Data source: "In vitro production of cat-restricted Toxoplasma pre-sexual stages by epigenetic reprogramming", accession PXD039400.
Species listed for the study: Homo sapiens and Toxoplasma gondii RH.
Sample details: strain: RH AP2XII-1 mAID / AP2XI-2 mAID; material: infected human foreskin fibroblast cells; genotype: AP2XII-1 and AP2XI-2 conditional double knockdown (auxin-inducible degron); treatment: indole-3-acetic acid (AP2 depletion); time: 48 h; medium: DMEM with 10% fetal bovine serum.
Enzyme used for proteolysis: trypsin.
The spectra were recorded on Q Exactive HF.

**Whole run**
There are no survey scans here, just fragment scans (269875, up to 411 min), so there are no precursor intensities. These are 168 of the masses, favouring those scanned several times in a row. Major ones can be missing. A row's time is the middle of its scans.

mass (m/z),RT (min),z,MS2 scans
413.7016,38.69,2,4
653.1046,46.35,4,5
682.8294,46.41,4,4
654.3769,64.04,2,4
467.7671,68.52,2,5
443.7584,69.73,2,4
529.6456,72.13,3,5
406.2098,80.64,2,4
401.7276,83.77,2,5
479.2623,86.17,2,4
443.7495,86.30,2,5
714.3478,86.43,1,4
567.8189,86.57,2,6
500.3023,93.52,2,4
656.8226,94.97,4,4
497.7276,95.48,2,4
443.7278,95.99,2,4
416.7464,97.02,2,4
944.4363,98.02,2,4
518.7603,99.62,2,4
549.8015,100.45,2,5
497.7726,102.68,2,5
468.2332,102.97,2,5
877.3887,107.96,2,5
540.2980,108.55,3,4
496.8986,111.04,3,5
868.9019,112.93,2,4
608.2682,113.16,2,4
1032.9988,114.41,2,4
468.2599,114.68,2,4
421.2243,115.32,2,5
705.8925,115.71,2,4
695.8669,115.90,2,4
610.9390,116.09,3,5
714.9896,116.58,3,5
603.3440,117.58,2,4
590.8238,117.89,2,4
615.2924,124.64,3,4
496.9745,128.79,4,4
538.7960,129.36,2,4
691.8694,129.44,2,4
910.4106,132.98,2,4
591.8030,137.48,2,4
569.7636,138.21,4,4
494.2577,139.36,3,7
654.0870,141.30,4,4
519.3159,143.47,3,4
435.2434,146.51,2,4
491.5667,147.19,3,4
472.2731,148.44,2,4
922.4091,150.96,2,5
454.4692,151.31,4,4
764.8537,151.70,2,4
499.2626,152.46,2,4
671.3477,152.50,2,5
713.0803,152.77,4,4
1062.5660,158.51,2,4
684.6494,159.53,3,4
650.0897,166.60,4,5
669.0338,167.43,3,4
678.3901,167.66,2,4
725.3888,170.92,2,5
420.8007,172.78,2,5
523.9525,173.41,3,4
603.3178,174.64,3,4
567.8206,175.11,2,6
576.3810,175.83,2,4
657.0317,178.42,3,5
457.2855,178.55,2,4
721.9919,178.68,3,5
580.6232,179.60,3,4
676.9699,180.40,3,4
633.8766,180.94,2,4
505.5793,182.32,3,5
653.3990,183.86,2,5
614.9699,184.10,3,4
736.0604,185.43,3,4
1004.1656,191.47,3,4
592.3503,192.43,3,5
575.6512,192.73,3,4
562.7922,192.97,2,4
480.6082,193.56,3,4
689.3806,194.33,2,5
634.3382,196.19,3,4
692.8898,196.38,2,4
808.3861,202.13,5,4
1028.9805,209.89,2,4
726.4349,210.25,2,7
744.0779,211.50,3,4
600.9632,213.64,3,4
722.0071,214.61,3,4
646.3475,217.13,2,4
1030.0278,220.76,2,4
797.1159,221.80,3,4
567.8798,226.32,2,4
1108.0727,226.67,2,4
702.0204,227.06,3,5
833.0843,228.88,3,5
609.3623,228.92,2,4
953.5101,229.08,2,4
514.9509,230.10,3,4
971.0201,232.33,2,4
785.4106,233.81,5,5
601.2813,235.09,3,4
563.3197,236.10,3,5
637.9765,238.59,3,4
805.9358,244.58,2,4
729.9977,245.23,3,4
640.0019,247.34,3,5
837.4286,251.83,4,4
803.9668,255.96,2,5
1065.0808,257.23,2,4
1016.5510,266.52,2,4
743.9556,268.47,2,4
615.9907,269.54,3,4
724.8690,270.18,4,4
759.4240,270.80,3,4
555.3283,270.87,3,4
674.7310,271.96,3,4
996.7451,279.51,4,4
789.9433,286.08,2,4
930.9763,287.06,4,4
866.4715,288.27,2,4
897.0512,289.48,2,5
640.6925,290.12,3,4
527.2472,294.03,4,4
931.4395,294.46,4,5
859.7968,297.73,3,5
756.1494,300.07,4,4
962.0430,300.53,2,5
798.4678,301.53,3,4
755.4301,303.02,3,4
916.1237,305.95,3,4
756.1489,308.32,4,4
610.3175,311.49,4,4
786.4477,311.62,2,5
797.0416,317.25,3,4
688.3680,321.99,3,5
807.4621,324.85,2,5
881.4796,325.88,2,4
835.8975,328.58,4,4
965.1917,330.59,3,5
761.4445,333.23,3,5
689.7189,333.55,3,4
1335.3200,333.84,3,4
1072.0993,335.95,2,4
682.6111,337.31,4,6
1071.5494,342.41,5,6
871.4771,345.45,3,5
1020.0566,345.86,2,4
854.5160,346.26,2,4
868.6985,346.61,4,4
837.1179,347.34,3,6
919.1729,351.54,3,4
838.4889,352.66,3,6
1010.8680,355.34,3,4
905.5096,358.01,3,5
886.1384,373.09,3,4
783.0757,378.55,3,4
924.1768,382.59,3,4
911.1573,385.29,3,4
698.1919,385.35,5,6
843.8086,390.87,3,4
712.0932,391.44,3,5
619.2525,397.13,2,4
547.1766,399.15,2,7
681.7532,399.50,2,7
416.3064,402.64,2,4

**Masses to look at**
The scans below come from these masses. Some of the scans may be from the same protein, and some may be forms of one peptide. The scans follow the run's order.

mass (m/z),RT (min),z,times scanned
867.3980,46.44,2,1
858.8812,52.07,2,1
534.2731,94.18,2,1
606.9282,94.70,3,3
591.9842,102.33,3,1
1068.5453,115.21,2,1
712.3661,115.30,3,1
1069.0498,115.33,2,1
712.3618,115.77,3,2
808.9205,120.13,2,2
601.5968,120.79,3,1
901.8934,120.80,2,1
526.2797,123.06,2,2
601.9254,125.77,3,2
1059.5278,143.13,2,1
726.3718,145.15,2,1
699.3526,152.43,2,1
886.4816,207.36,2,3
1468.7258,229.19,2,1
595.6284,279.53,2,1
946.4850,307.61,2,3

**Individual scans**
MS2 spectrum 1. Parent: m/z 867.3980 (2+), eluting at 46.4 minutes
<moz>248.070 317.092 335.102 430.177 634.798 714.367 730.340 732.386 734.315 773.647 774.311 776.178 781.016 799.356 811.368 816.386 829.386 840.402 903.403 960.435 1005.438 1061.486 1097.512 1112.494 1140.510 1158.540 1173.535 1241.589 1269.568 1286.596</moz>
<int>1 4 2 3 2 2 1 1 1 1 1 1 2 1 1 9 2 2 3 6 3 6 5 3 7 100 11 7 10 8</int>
Proposed sequence: C(+57.02)SSIQPTGSPSEAEQR (high, 99%)
From: SRS20C (BN1205_033250, V4Z9J0, Toxoplasma gondii)
Annotated peaks: 248.070 (b2), 317.092 (b3-H2O), 335.102 (b3), 430.177 (b4-H2O), 634.798 (y12-H2O(2+)), 799.356 (y7-NH3), 816.386 (y7), 960.435 (y9), 1061.486 (y10), 1158.540 (y11), 1269.568 (y12-NH3), 1286.596 (y12)

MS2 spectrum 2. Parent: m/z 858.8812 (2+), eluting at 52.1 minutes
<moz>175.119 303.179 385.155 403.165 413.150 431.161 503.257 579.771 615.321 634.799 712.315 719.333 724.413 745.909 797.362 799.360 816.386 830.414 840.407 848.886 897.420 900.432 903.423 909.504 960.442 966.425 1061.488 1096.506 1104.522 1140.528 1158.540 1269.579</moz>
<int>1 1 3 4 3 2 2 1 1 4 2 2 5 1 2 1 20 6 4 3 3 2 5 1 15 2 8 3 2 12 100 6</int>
Relative to scan 1, the neutral mass is about 17.03 Da lighter. Recurring here: that scan's y7, y9, y10 and y11.
Proposed sequence: C(+39.99)SSIQPTGSPSEAEQR (medium, 70%)
From: SRS20C (BN1205_033250, V4Z9J0, Toxoplasma gondii), if the peptide is right
Annotated peaks: 175.119 (y1), 303.179 (y2), 403.165 (a4), 413.150 (b4-H2O), 431.161 (b4), 503.257 (y4), 579.771 (y11(2+)), 634.799 (y12-H2O(2+)), 719.333 (y6), 799.360 (y7-NH3), 816.386 (y7), 903.423 (y8), 960.442 (y9), 1061.488 (y10), 1140.528 (y11-H2O), 1158.540 (y11), 1269.579 (y12-NH3)

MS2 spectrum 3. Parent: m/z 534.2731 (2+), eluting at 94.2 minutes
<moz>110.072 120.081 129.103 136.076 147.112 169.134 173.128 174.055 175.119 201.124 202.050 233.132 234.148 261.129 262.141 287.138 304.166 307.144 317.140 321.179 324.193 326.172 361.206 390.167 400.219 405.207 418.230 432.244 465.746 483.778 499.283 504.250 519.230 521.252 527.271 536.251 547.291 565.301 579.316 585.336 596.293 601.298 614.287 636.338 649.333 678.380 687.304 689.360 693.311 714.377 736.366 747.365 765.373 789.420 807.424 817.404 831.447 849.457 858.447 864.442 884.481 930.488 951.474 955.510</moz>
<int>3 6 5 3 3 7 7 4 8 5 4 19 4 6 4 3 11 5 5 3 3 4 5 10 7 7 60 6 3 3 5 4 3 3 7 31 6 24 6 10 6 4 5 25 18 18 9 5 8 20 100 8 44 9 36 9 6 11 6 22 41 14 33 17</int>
Proposed sequence: M(+15.99)IELFPSSK (fairly high, 90%)
From: RNA recognition motif-containing protein (BN1205_060790, V5B5J6, Toxoplasma gondii)
Annotated peaks: 120.081 (Imm-F), 129.103 (y1-H2O), 147.112 (y1), 233.132 (a2), 234.148 (y2), 261.129 (b2), 321.179 (y3), 326.172 (b3-CH4SO), 390.167 (b3), 400.219 (y4-H2O), 418.230 (y4), 547.291 (y5-H2O), 565.301 (y5), 678.380 (y6), 747.365 (b6), 789.420 (y7-H2O), 807.424 (y7)

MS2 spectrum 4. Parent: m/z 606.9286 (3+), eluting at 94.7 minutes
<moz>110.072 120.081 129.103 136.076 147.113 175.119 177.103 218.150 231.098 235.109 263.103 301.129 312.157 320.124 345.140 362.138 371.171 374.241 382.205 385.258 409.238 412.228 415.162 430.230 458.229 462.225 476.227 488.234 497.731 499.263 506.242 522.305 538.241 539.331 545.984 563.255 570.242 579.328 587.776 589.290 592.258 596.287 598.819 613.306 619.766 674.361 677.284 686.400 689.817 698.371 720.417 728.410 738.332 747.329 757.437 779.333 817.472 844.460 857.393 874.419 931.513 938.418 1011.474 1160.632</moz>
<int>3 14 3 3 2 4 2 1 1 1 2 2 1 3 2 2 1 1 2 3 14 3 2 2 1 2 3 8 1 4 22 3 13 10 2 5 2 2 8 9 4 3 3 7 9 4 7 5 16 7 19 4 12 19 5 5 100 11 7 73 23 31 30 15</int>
Proposed sequence: GGFDGFYHGGFNSGPM(+15.99)R (fairly high, 90%)
From: RNA recognition motif-containing protein (BN1205_060790, V5B5J6, Toxoplasma gondii)
Annotated peaks: 110.072 (Imm-H), 120.081 (Imm-F), 136.076 (Imm-Y), 175.119 (y1), 412.228 (y4-CH4SO), 476.227 (y4), 499.263 (y5-CH4SO), 506.242 (y10-CH4SO(2+)), 538.241 (y10(2+)), 563.255 (y5), 587.776 (y11-CH4SO(2+)), 613.306 (y6-CH4SO), 619.766 (y11(2+)), 747.329 (y14-CH4SO(2+)), 779.333 (y14(2+)), 874.419 (y9-CH4SO), 938.418 (y9), 1011.474 (y10-CH4SO)

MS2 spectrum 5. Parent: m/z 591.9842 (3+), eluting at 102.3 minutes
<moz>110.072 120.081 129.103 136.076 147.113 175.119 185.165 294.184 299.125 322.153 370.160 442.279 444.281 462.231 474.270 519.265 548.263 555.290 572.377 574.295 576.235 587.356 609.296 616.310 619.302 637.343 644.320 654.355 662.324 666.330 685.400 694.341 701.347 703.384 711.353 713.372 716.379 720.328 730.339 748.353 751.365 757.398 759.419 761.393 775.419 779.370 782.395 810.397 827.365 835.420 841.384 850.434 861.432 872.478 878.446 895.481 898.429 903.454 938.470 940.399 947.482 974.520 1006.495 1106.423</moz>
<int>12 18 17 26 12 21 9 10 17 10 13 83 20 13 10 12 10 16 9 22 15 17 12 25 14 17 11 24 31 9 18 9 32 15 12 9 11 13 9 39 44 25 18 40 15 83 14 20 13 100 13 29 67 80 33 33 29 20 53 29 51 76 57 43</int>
Proposed sequence: RTTGEAYVQLPDPGLR isolated at M+1 (fairly high, 85%)
From: RNA recognition motif-containing protein (BN1205_060790, V5B5J6, Toxoplasma gondii)
Annotated peaks: 136.076 (Imm-Y), 175.119 (y1), 442.279 (y4), 616.310 (b6), 637.343 (y6-NH3), 654.355 (y6), 666.330 (b12(2+)), 779.370 (b7), 878.446 (b8), 1006.495 (b9)

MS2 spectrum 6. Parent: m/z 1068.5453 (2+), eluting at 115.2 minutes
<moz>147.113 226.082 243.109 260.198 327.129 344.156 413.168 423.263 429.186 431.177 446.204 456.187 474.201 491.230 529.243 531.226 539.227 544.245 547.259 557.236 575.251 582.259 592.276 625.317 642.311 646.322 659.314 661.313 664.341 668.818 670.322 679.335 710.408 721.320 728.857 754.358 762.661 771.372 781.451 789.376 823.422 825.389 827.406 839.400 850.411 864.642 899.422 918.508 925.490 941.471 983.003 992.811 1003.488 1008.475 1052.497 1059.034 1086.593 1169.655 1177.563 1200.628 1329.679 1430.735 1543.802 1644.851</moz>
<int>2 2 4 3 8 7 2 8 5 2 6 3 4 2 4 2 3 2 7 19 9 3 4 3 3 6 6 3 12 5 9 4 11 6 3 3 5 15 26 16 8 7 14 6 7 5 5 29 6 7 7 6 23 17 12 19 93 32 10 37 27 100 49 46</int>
Proposed sequence: QNTFTLTENPAHASTVYLK isolated at M+1 (high, 99%)
From: SRS20C (BN1205_033250, V4Z9J0, Toxoplasma gondii)
Annotated peaks: 147.113 (y1), 226.082 (b2-NH3), 243.109 (b2), 260.198 (y2), 327.129 (b3-NH3), 344.156 (b3), 423.263 (y3), 474.201 (b4-NH3), 491.230 (b4), 575.251 (b5-NH3), 592.276 (b5), 668.818 (b12-H2O(2+)), 710.408 (y6), 781.451 (y7), 789.376 (b7-NH3), 918.508 (y8), 1059.034 (prec-H2O(2+)), 1086.593 (y10), 1200.628 (y11), 1329.679 (y12), 1430.735 (y13), 1543.802 (y14), 1644.851 (y15)

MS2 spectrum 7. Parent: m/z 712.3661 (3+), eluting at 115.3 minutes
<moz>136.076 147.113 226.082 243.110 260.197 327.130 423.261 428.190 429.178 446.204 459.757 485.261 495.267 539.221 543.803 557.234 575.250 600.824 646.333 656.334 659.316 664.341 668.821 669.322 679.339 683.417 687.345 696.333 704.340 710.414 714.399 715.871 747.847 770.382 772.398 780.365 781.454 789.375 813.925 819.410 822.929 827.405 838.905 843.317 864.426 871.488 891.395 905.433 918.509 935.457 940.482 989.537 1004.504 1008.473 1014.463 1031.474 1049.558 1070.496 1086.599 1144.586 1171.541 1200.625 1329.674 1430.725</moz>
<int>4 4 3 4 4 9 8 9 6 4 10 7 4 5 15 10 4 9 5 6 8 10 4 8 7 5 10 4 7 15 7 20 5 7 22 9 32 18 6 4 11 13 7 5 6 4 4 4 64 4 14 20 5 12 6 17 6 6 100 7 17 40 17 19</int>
Proposed sequence: QNTFTLTENPAHASTVYLK (high, 99%)
From: SRS20C (BN1205_033250, V4Z9J0, Toxoplasma gondii)
Annotated peaks: 136.076 (Imm-Y), 147.113 (y1), 226.082 (b2-NH3), 243.110 (b2), 260.197 (y2), 327.130 (b3-NH3), 423.261 (y3), 459.757 (y8(2+)), 495.267 (y9(2+)), 543.803 (y10(2+)), 575.250 (b5-NH3), 600.824 (y11(2+)), 656.334 (y12-H2O(2+)), 668.821 (b12-H2O(2+)), 669.322 (b12-NH3(2+)), 687.345 (b6-H2O), 704.340 (b13-H2O(2+)), 710.414 (y6), 715.871 (y13(2+)), 747.847 (b14-H2O(2+)), 772.398 (y14(2+)), 781.454 (y7), 789.375 (b7-NH3), 813.925 (y15-H2O(2+)), 822.929 (y15(2+)), 918.509 (y8), 935.457 (b8), 989.537 (y9), 1031.474 (b9-H2O), 1086.599 (y10), 1200.625 (y11), 1329.674 (y12), 1430.725 (y13)

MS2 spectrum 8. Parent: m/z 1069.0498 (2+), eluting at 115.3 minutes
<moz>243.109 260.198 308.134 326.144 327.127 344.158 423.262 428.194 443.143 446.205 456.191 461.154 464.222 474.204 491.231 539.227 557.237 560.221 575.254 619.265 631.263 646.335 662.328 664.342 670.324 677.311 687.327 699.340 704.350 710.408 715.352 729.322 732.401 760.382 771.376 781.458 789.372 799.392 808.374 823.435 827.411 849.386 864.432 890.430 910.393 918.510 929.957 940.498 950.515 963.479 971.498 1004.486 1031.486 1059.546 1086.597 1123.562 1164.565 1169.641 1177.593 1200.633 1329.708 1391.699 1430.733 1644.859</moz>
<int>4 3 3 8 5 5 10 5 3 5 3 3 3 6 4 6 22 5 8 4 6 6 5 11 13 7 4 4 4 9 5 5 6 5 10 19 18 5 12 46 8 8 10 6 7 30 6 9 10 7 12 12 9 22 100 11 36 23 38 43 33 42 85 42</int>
Proposed sequence: QNTFTLTENPAHASTVYLK isolated at M+2 (high, 99%)
From: SRS20C (BN1205_033250, V4Z9J0, Toxoplasma gondii)
Annotated peaks: 243.109 (b2), 260.198 (y2), 326.144 (b3-H2O), 327.127 (b3-NH3), 344.158 (b3), 423.262 (y3), 474.204 (b4-NH3), 491.231 (b4), 575.254 (b5-NH3), 710.408 (y6), 781.458 (y7), 789.372 (b7-NH3), 918.510 (y8), 1031.486 (b9-H2O), 1059.546 (prec-NH3(2+)), 1086.597 (y10), 1200.633 (y11), 1430.733 (y13), 1644.859 (y15)

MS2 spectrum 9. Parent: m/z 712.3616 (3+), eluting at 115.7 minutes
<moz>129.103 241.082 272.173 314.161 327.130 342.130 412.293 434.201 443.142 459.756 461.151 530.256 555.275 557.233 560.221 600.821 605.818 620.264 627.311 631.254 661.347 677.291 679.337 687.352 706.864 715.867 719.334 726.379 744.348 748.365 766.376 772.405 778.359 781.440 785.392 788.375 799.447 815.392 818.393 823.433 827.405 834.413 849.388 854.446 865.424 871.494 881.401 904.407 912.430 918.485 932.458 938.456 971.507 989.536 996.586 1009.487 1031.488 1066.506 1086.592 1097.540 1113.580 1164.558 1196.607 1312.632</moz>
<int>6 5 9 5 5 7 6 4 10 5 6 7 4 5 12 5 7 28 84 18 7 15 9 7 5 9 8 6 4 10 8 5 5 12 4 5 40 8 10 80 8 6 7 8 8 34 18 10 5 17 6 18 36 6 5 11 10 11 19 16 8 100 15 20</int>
The same precursor as scan 7 and at about the same time. Shared peaks include that scan's y7, y8(2+), y9, y10, y11(2+), y13(2+) and y14(2+).
Proposed sequence: QNTFTLTENPAHASTVYLK (fairly high, 90%)
From: SRS20C (BN1205_033250, V4Z9J0, Toxoplasma gondii)
Annotated peaks: 129.103 (y1-H2O), 327.130 (b3-NH3), 459.756 (y8(2+)), 600.821 (y11(2+)), 687.352 (b6-H2O), 706.864 (y13-H2O(2+)), 715.867 (y13(2+)), 772.405 (y14(2+)), 781.440 (y7), 938.456 (b17(2+)), 989.536 (y9), 1031.488 (b9-H2O), 1086.592 (y10), 1312.632 (y12-NH3)

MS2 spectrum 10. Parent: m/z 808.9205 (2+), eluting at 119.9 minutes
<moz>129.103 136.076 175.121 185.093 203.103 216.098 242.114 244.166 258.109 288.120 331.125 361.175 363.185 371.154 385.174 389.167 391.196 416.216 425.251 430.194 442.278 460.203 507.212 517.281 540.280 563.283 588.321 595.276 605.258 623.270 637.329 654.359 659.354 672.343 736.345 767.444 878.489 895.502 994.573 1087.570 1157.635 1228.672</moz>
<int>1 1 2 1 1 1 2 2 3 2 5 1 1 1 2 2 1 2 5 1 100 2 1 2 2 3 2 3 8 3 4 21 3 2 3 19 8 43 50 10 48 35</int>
Proposed sequence: TTGEAYVQLPDPGLR (high, 99%)
From: RNA recognition motif-containing protein (BN1205_060790, V5B5J6, Toxoplasma gondii)
Annotated peaks: 136.076 (Imm-Y), 175.121 (y1), 185.093 (b2-H2O), 203.103 (b2), 242.114 (b3-H2O), 258.109 (GEA internal), 288.120 (TGE internal), 361.175 (a4), 371.154 (b4-H2O), 389.167 (b4), 391.196 (YVQ internal), 425.251 (y4-NH3), 442.278 (y4), 460.203 (b5), 540.280 (y5-NH3), 595.276 (a6), 605.258 (b6-H2O), 623.270 (b6), 637.329 (y6-NH3), 654.359 (y6), 767.444 (y7), 895.502 (y8), 994.573 (y9), 1157.635 (y10), 1228.672 (y11)
Probably mixed in: TNDVVDAQLAAC(+57.02)LPK/2 at m/z 807.91, with 216.098 (b2), 244.166 (y2), 331.125 (b3), 430.194 (b4), 517.281 (y4), 588.321 (y5), 659.354 (y6)

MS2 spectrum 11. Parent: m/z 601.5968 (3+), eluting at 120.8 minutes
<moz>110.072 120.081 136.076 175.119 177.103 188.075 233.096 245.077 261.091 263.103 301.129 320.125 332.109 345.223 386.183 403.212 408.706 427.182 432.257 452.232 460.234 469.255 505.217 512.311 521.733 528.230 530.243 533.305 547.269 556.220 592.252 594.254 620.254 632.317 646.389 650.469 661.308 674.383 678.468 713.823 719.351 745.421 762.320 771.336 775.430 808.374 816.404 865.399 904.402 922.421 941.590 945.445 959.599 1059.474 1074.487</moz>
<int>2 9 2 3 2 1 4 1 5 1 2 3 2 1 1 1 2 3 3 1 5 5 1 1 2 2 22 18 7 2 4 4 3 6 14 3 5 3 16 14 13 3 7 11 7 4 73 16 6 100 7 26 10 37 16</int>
Against scan 4, the neutral mass is about 16.00 Da lighter. Shared peaks include that scan's y1. Moved by the same mass, divided by the ion's charge: scan 4's y4 to 460.234, y5 to 547.269, y9 to 922.421, y10(2+) to 530.243, y14(2+) to 771.336.
Proposed sequence: GGFDGFYHGGFNSGPMR (high, 99%)
From: RNA recognition motif-containing protein (BN1205_060790, V5B5J6, Toxoplasma gondii)
Annotated peaks: 110.072 (Imm-H), 120.081 (Imm-F), 136.076 (Imm-Y), 175.119 (y1), 263.103 (FD internal), 301.129 (YH internal), 320.125 (GFD internal), 386.183 (y3-NH3), 403.212 (y3), 460.234 (y4), 505.217 (GFYH internal), 521.733 (y10-NH3(2+)), 530.243 (y10(2+)), 547.269 (y5), 620.254 (b12-NH3(2+)), 661.308 (y6), 713.823 (y13(2+)), 762.320 (y14-H2O(2+)), 771.336 (y14(2+)), 808.374 (y7), 865.399 (y8), 904.402 (y9-H2O), 922.421 (y9), 1059.474 (y10)
Probably mixed in: VLVRPLPPSVAATLNQK/3 at m/z 601.70, with 674.383 (y6), 678.468 (b6), 745.421 (y7), 959.599 (b9)

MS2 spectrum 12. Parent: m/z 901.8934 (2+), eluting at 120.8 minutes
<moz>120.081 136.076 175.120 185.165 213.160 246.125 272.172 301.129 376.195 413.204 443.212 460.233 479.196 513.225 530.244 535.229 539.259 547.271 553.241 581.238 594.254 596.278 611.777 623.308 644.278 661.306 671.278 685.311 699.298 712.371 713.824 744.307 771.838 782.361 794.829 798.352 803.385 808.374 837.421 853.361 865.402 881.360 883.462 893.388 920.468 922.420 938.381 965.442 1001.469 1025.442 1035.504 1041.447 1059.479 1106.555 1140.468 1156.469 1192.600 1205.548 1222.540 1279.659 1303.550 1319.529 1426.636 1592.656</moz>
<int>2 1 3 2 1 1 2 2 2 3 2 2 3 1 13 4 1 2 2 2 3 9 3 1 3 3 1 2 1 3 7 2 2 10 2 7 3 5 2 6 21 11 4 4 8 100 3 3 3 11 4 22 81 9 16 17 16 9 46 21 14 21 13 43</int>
The same neutral mass as scan 11, in a different charge state and at about the same time. Shared peaks include scan 11's y5, y6, y7, y8, y9, y10, y10(2+) and y13(2+).
Proposed sequence: GGFDGFYHGGFNSGPMR (high, 99%)
From: RNA recognition motif-containing protein (BN1205_060790, V5B5J6, Toxoplasma gondii)
Annotated peaks: 120.081 (Imm-F), 136.076 (Imm-Y), 175.120 (y1), 301.129 (YH internal), 443.212 (y4-NH3), 460.233 (y4), 530.244 (y10(2+)), 547.271 (y5), 553.241 (a6), 581.238 (b6), 611.777 (y11(2+)), 644.278 (y6-NH3), 661.306 (y6), 685.311 (y12(2+)), 713.824 (y13(2+)), 744.307 (b7), 808.374 (y7), 853.361 (a8), 865.402 (y8), 881.360 (b8), 893.388 (prec-NH3(2+)), 922.420 (y9), 938.381 (b9), 1059.479 (y10), 1222.540 (y11), 1426.636 (y13)

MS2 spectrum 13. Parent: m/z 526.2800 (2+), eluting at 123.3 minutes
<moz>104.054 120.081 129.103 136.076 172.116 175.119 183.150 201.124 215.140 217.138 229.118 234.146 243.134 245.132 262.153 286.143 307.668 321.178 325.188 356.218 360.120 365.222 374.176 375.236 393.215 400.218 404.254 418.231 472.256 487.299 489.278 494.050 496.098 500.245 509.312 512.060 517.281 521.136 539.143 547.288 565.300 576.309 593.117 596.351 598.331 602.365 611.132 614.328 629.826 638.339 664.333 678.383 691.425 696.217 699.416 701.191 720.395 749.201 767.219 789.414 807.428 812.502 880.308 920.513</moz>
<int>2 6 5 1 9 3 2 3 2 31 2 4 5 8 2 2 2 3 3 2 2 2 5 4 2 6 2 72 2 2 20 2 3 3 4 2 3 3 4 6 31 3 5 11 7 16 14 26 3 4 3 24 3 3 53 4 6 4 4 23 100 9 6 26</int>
Against scan 3, this peptide measures about 15.99 Da lighter. The peaks in common include scan 3's y2, y3, y4, y5, y6 and y7. Shifted by that mass: that scan's b3 to 374.176.
Proposed sequence: MIELFPSSK (high, 99%)
From: RNA recognition motif-containing protein (BN1205_060790, V5B5J6, Toxoplasma gondii)
Annotated peaks: 104.054 (Imm-M), 120.081 (Imm-F), 129.103 (y1-H2O), 215.140 (IE-CO internal), 217.138 (a2), 234.146 (y2), 243.134 (IE internal), 245.132 (b2), 321.178 (y3), 356.218 (IEL internal), 374.176 (b3), 400.218 (y4-H2O), 418.231 (y4), 547.288 (y5-H2O), 565.300 (y5), 678.383 (y6), 789.414 (y7-H2O), 807.428 (y7), 920.513 (y8)

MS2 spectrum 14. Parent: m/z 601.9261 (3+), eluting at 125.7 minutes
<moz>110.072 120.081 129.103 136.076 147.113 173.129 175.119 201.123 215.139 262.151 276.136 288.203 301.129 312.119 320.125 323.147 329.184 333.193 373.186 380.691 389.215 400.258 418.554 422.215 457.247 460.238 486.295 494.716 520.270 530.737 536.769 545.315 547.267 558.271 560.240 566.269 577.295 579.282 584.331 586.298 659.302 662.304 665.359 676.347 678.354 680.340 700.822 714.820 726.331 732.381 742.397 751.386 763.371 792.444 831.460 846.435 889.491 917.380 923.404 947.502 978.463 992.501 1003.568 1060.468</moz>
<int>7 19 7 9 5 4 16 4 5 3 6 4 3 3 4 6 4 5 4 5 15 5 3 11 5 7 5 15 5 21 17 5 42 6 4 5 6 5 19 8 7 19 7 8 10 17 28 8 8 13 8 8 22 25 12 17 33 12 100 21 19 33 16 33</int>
Against scan 12, the neutral mass is about 0.98 Da heavier. Recurring here: scan 12's y1, y4 and y5. Shifted by that mass, divided by the ion's charge: scan 12's y9 to 923.404, y10 to 1060.468, y10(2+) to 530.737.
Proposed sequence: GGFDGFYHGGFN(+0.98)SGPMR (fairly high, 90%)
From: RNA recognition motif-containing protein (BN1205_060790, V5B5J6, Toxoplasma gondii)
Annotated peaks: 110.072 (Imm-H), 120.081 (Imm-F), 136.076 (Imm-Y), 175.119 (y1), 320.125 (GFD internal), 460.238 (y4), 530.737 (y10(2+)), 547.267 (y5), 923.404 (y9), 1060.468 (y10)

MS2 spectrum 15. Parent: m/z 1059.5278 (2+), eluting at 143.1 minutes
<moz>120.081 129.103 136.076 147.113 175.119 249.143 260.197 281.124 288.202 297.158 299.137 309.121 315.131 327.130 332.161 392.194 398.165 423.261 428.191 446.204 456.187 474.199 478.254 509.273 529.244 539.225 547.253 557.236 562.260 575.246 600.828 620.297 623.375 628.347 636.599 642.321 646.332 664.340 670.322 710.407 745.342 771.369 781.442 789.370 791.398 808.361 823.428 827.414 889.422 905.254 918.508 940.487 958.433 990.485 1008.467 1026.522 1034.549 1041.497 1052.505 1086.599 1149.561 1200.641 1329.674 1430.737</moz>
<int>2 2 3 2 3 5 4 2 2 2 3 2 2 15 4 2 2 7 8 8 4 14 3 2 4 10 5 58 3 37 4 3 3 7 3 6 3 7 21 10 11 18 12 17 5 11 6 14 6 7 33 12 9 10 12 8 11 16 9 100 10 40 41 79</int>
Compared with scan 9, the neutral mass is about 17.02 Da lighter. Recurring here: scan 9's y7, y10 and y11(2+).
Proposed sequence: (-17.03)-QNTFTLTENPAHASTVYLK (high, 99%)
From: SRS20C (BN1205_033250, V4Z9J0, Toxoplasma gondii)
Annotated peaks: 120.081 (Imm-F), 129.103 (y1-H2O), 136.076 (Imm-Y), 147.113 (y1), 260.197 (y2), 299.137 (a3), 309.121 (b3-H2O), 327.130 (b3), 423.261 (y3), 446.204 (a4), 456.187 (b4-H2O), 474.199 (b4), 547.253 (a5), 557.236 (b5-H2O), 575.246 (b5), 600.828 (y11(2+)), 623.375 (y5), 670.322 (b6-H2O), 710.407 (y6), 771.369 (b7-H2O), 781.442 (y7), 789.370 (b7), 918.508 (y8), 1086.599 (y10), 1200.641 (y11), 1329.674 (y12), 1430.737 (y13)

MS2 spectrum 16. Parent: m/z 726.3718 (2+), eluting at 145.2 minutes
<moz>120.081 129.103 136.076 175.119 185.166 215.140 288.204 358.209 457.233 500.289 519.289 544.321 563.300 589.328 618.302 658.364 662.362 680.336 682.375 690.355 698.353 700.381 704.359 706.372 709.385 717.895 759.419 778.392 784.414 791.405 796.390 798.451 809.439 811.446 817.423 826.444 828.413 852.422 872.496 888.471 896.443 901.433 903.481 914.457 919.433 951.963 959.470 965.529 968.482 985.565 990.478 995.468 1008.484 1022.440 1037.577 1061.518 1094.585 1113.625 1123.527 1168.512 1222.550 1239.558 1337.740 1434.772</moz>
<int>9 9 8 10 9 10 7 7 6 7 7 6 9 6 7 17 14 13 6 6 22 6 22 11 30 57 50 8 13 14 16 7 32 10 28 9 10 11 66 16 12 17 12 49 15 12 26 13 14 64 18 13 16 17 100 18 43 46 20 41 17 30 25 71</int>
Proposed sequence: unidentified

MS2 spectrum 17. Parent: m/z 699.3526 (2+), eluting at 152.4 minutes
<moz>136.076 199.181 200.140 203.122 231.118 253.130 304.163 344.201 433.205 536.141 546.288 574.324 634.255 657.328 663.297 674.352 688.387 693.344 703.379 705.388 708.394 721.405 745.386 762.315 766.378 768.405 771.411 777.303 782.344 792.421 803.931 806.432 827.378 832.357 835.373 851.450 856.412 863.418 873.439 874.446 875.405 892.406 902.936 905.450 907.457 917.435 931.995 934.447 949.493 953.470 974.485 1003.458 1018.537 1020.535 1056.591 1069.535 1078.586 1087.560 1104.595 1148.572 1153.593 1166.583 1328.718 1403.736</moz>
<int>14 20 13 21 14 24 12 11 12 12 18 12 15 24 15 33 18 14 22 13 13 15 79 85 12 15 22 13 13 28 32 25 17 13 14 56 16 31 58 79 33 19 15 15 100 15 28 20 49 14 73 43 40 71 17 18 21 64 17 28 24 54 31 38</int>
Proposed sequence: ETFIDSGVMSAIK (low, 45%)
From: Protein IWS1 homolog (IWS1, Q96ST2, Homo sapiens), if the peptide is right
Annotated peaks: 344.201 (y7-H2O(2+)), 705.388 (y7), 792.421 (y8), 907.457 (y9), 1020.535 (y10)

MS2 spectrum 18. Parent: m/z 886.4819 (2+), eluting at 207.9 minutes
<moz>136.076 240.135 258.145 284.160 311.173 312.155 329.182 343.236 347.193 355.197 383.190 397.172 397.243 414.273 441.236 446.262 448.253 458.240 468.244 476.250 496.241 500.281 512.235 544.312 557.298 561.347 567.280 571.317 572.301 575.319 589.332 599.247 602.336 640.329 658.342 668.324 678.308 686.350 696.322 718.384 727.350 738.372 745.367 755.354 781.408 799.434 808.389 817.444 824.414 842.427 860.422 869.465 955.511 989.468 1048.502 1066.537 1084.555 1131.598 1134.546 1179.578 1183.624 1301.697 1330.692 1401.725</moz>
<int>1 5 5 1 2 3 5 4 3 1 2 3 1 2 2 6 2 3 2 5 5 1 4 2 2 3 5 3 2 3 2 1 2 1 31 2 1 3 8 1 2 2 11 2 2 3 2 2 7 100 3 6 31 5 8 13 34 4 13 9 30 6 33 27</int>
Proposed sequence: LSGIAFVELPSPDVAEK (high, 99%)
From: RNA recognition motif-containing protein (BN1205_060790, V5B5J6, Toxoplasma gondii)
Annotated peaks: 240.135 (b3-H2O), 258.145 (b3), 312.155 (PDV internal), 329.182 (y3-H2O), 347.193 (y3), 383.190 (PDVA internal), 397.172 (PSPD internal), 446.262 (y4), 496.241 (PSPDV internal), 512.235 (PDVAE internal), 567.280 (PSPDVA internal), 589.332 (b6), 640.329 (y6-H2O), 658.342 (y6), 745.367 (y7), 799.434 (b8-H2O), 817.444 (b8), 824.414 (y8-H2O), 842.427 (y8), 955.511 (y9), 1066.537 (y10-H2O), 1084.555 (y10), 1183.624 (y11), 1330.692 (y12), 1401.725 (y13)

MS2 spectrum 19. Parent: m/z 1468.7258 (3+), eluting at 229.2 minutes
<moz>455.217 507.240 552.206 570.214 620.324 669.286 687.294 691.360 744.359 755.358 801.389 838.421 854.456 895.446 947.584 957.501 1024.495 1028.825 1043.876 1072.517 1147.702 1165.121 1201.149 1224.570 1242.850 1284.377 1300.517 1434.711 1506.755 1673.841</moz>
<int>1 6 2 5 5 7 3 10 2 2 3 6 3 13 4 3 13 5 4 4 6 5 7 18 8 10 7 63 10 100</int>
Proposed sequence: none found

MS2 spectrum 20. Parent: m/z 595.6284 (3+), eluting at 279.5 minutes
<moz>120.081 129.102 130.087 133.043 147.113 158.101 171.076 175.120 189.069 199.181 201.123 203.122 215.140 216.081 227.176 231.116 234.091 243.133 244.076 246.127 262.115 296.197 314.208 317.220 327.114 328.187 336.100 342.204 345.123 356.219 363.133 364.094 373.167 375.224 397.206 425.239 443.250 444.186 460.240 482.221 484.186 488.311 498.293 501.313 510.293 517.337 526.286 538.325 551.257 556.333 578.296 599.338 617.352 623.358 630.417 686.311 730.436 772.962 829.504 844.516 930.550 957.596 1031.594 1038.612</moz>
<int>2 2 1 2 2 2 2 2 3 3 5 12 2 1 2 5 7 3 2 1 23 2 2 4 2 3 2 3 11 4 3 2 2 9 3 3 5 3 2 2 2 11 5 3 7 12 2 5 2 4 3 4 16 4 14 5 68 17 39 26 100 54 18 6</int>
Proposed sequence: unassigned
Several fragments fit a peptide of similar m/z: MVLDVISLLGK/2 at m/z 594.36, with 147.113 (y1), 231.116 (b2), 317.220 (y3), 517.337 (y5), 630.417 (y6), 844.516 (y8), 957.596 (y9)

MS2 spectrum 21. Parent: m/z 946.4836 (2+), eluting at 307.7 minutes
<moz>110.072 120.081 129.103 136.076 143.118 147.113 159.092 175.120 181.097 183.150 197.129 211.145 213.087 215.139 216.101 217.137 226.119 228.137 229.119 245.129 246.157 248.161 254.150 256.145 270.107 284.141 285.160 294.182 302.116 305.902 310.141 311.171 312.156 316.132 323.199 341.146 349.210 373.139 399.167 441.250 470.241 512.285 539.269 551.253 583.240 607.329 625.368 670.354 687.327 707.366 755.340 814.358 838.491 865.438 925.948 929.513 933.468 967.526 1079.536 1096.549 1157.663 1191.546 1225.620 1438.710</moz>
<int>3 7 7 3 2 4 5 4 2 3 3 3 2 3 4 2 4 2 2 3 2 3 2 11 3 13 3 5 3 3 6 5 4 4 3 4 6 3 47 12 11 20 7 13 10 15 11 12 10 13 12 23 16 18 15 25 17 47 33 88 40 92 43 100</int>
Proposed sequence: GLPWDVQEENVIAFFK (high, 99%)
From: RNA recognition motif-containing protein (BN1205_060790, V5B5J6, Toxoplasma gondii)
Annotated peaks: 120.081 (Imm-F), 129.103 (y1-H2O), 143.118 (a2), 147.113 (y1), 159.092 (Imm-W), 183.150 (LP-CO internal), 211.145 (LP internal), 228.137 (VQ internal), 256.145 (PW-CO internal), 284.141 (PW internal), 294.182 (y2), 302.116 (WD internal), 373.139 (EEN internal), 399.167 (PWD internal), 441.250 (y3), 512.285 (y4), 551.253 (b5-H2O), 625.368 (y5), 755.340 (PWDVQE internal), 838.491 (y7), 967.526 (y8), 1079.536 (y9-NH3), 1096.549 (y9), 1438.710 (y12)

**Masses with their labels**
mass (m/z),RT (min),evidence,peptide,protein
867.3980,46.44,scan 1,C(+57.02)SSIQPTGSPSEAEQR,SRS20C (V4Z9J0)
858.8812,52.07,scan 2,C(+39.99)SSIQPTGSPSEAEQR (uncertain),"SRS20C (V4Z9J0), if the peptide is right"
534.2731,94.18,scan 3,M(+15.99)IELFPSSK,RNA recognition motif-containing protein (V5B5J6)
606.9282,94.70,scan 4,GGFDGFYHGGFNSGPM(+15.99)R,RNA recognition motif-containing protein (V5B5J6)
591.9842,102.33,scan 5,RTTGEAYVQLPDPGLR isolated at M+1,RNA recognition motif-containing protein (V5B5J6)
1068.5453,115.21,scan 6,QNTFTLTENPAHASTVYLK isolated at M+1,SRS20C (V4Z9J0)
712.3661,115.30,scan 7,QNTFTLTENPAHASTVYLK,SRS20C (V4Z9J0)
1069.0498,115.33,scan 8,QNTFTLTENPAHASTVYLK isolated at M+2,SRS20C (V4Z9J0)
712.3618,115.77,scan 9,QNTFTLTENPAHASTVYLK,SRS20C (V4Z9J0)
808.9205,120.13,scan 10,TTGEAYVQLPDPGLR,RNA recognition motif-containing protein (V5B5J6)
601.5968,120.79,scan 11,GGFDGFYHGGFNSGPMR,RNA recognition motif-containing protein (V5B5J6)
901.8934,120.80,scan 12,GGFDGFYHGGFNSGPMR,RNA recognition motif-containing protein (V5B5J6)
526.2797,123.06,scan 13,MIELFPSSK,RNA recognition motif-containing protein (V5B5J6)
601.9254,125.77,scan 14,GGFDGFYHGGFN(+0.98)SGPMR,RNA recognition motif-containing protein (V5B5J6)
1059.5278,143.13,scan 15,(-17.03)-QNTFTLTENPAHASTVYLK,SRS20C (V4Z9J0)
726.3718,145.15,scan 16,no label,-
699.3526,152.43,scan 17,ETFIDSGVMSAIK (only a guess),"IWS1, if the peptide is right"
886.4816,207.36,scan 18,LSGIAFVELPSPDVAEK,RNA recognition motif-containing protein (V5B5J6)
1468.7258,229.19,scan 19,no label,-
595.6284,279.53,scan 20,no label,-
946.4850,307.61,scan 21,GLPWDVQEENVIAFFK,RNA recognition motif-containing protein (V5B5J6)

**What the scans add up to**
- Scans 1, 6, 7, 8, 9 and 15: 2 peptides of SRS20C (BN1205_033250, V4Z9J0, Toxoplasma gondii). These scans cover residues 109-143 of its 331 residues. Scan 2 may belong here too.
- Scans 3, 4, 5, 10, 11, 12, 13, 14, 18 and 21: 6 peptides of RNA recognition motif-containing protein (BN1205_060790, V5B5J6, Toxoplasma gondii). These scans cover residues 58-73, 92-107, 207-223, 258-274 and 483-491 of its 513 residues.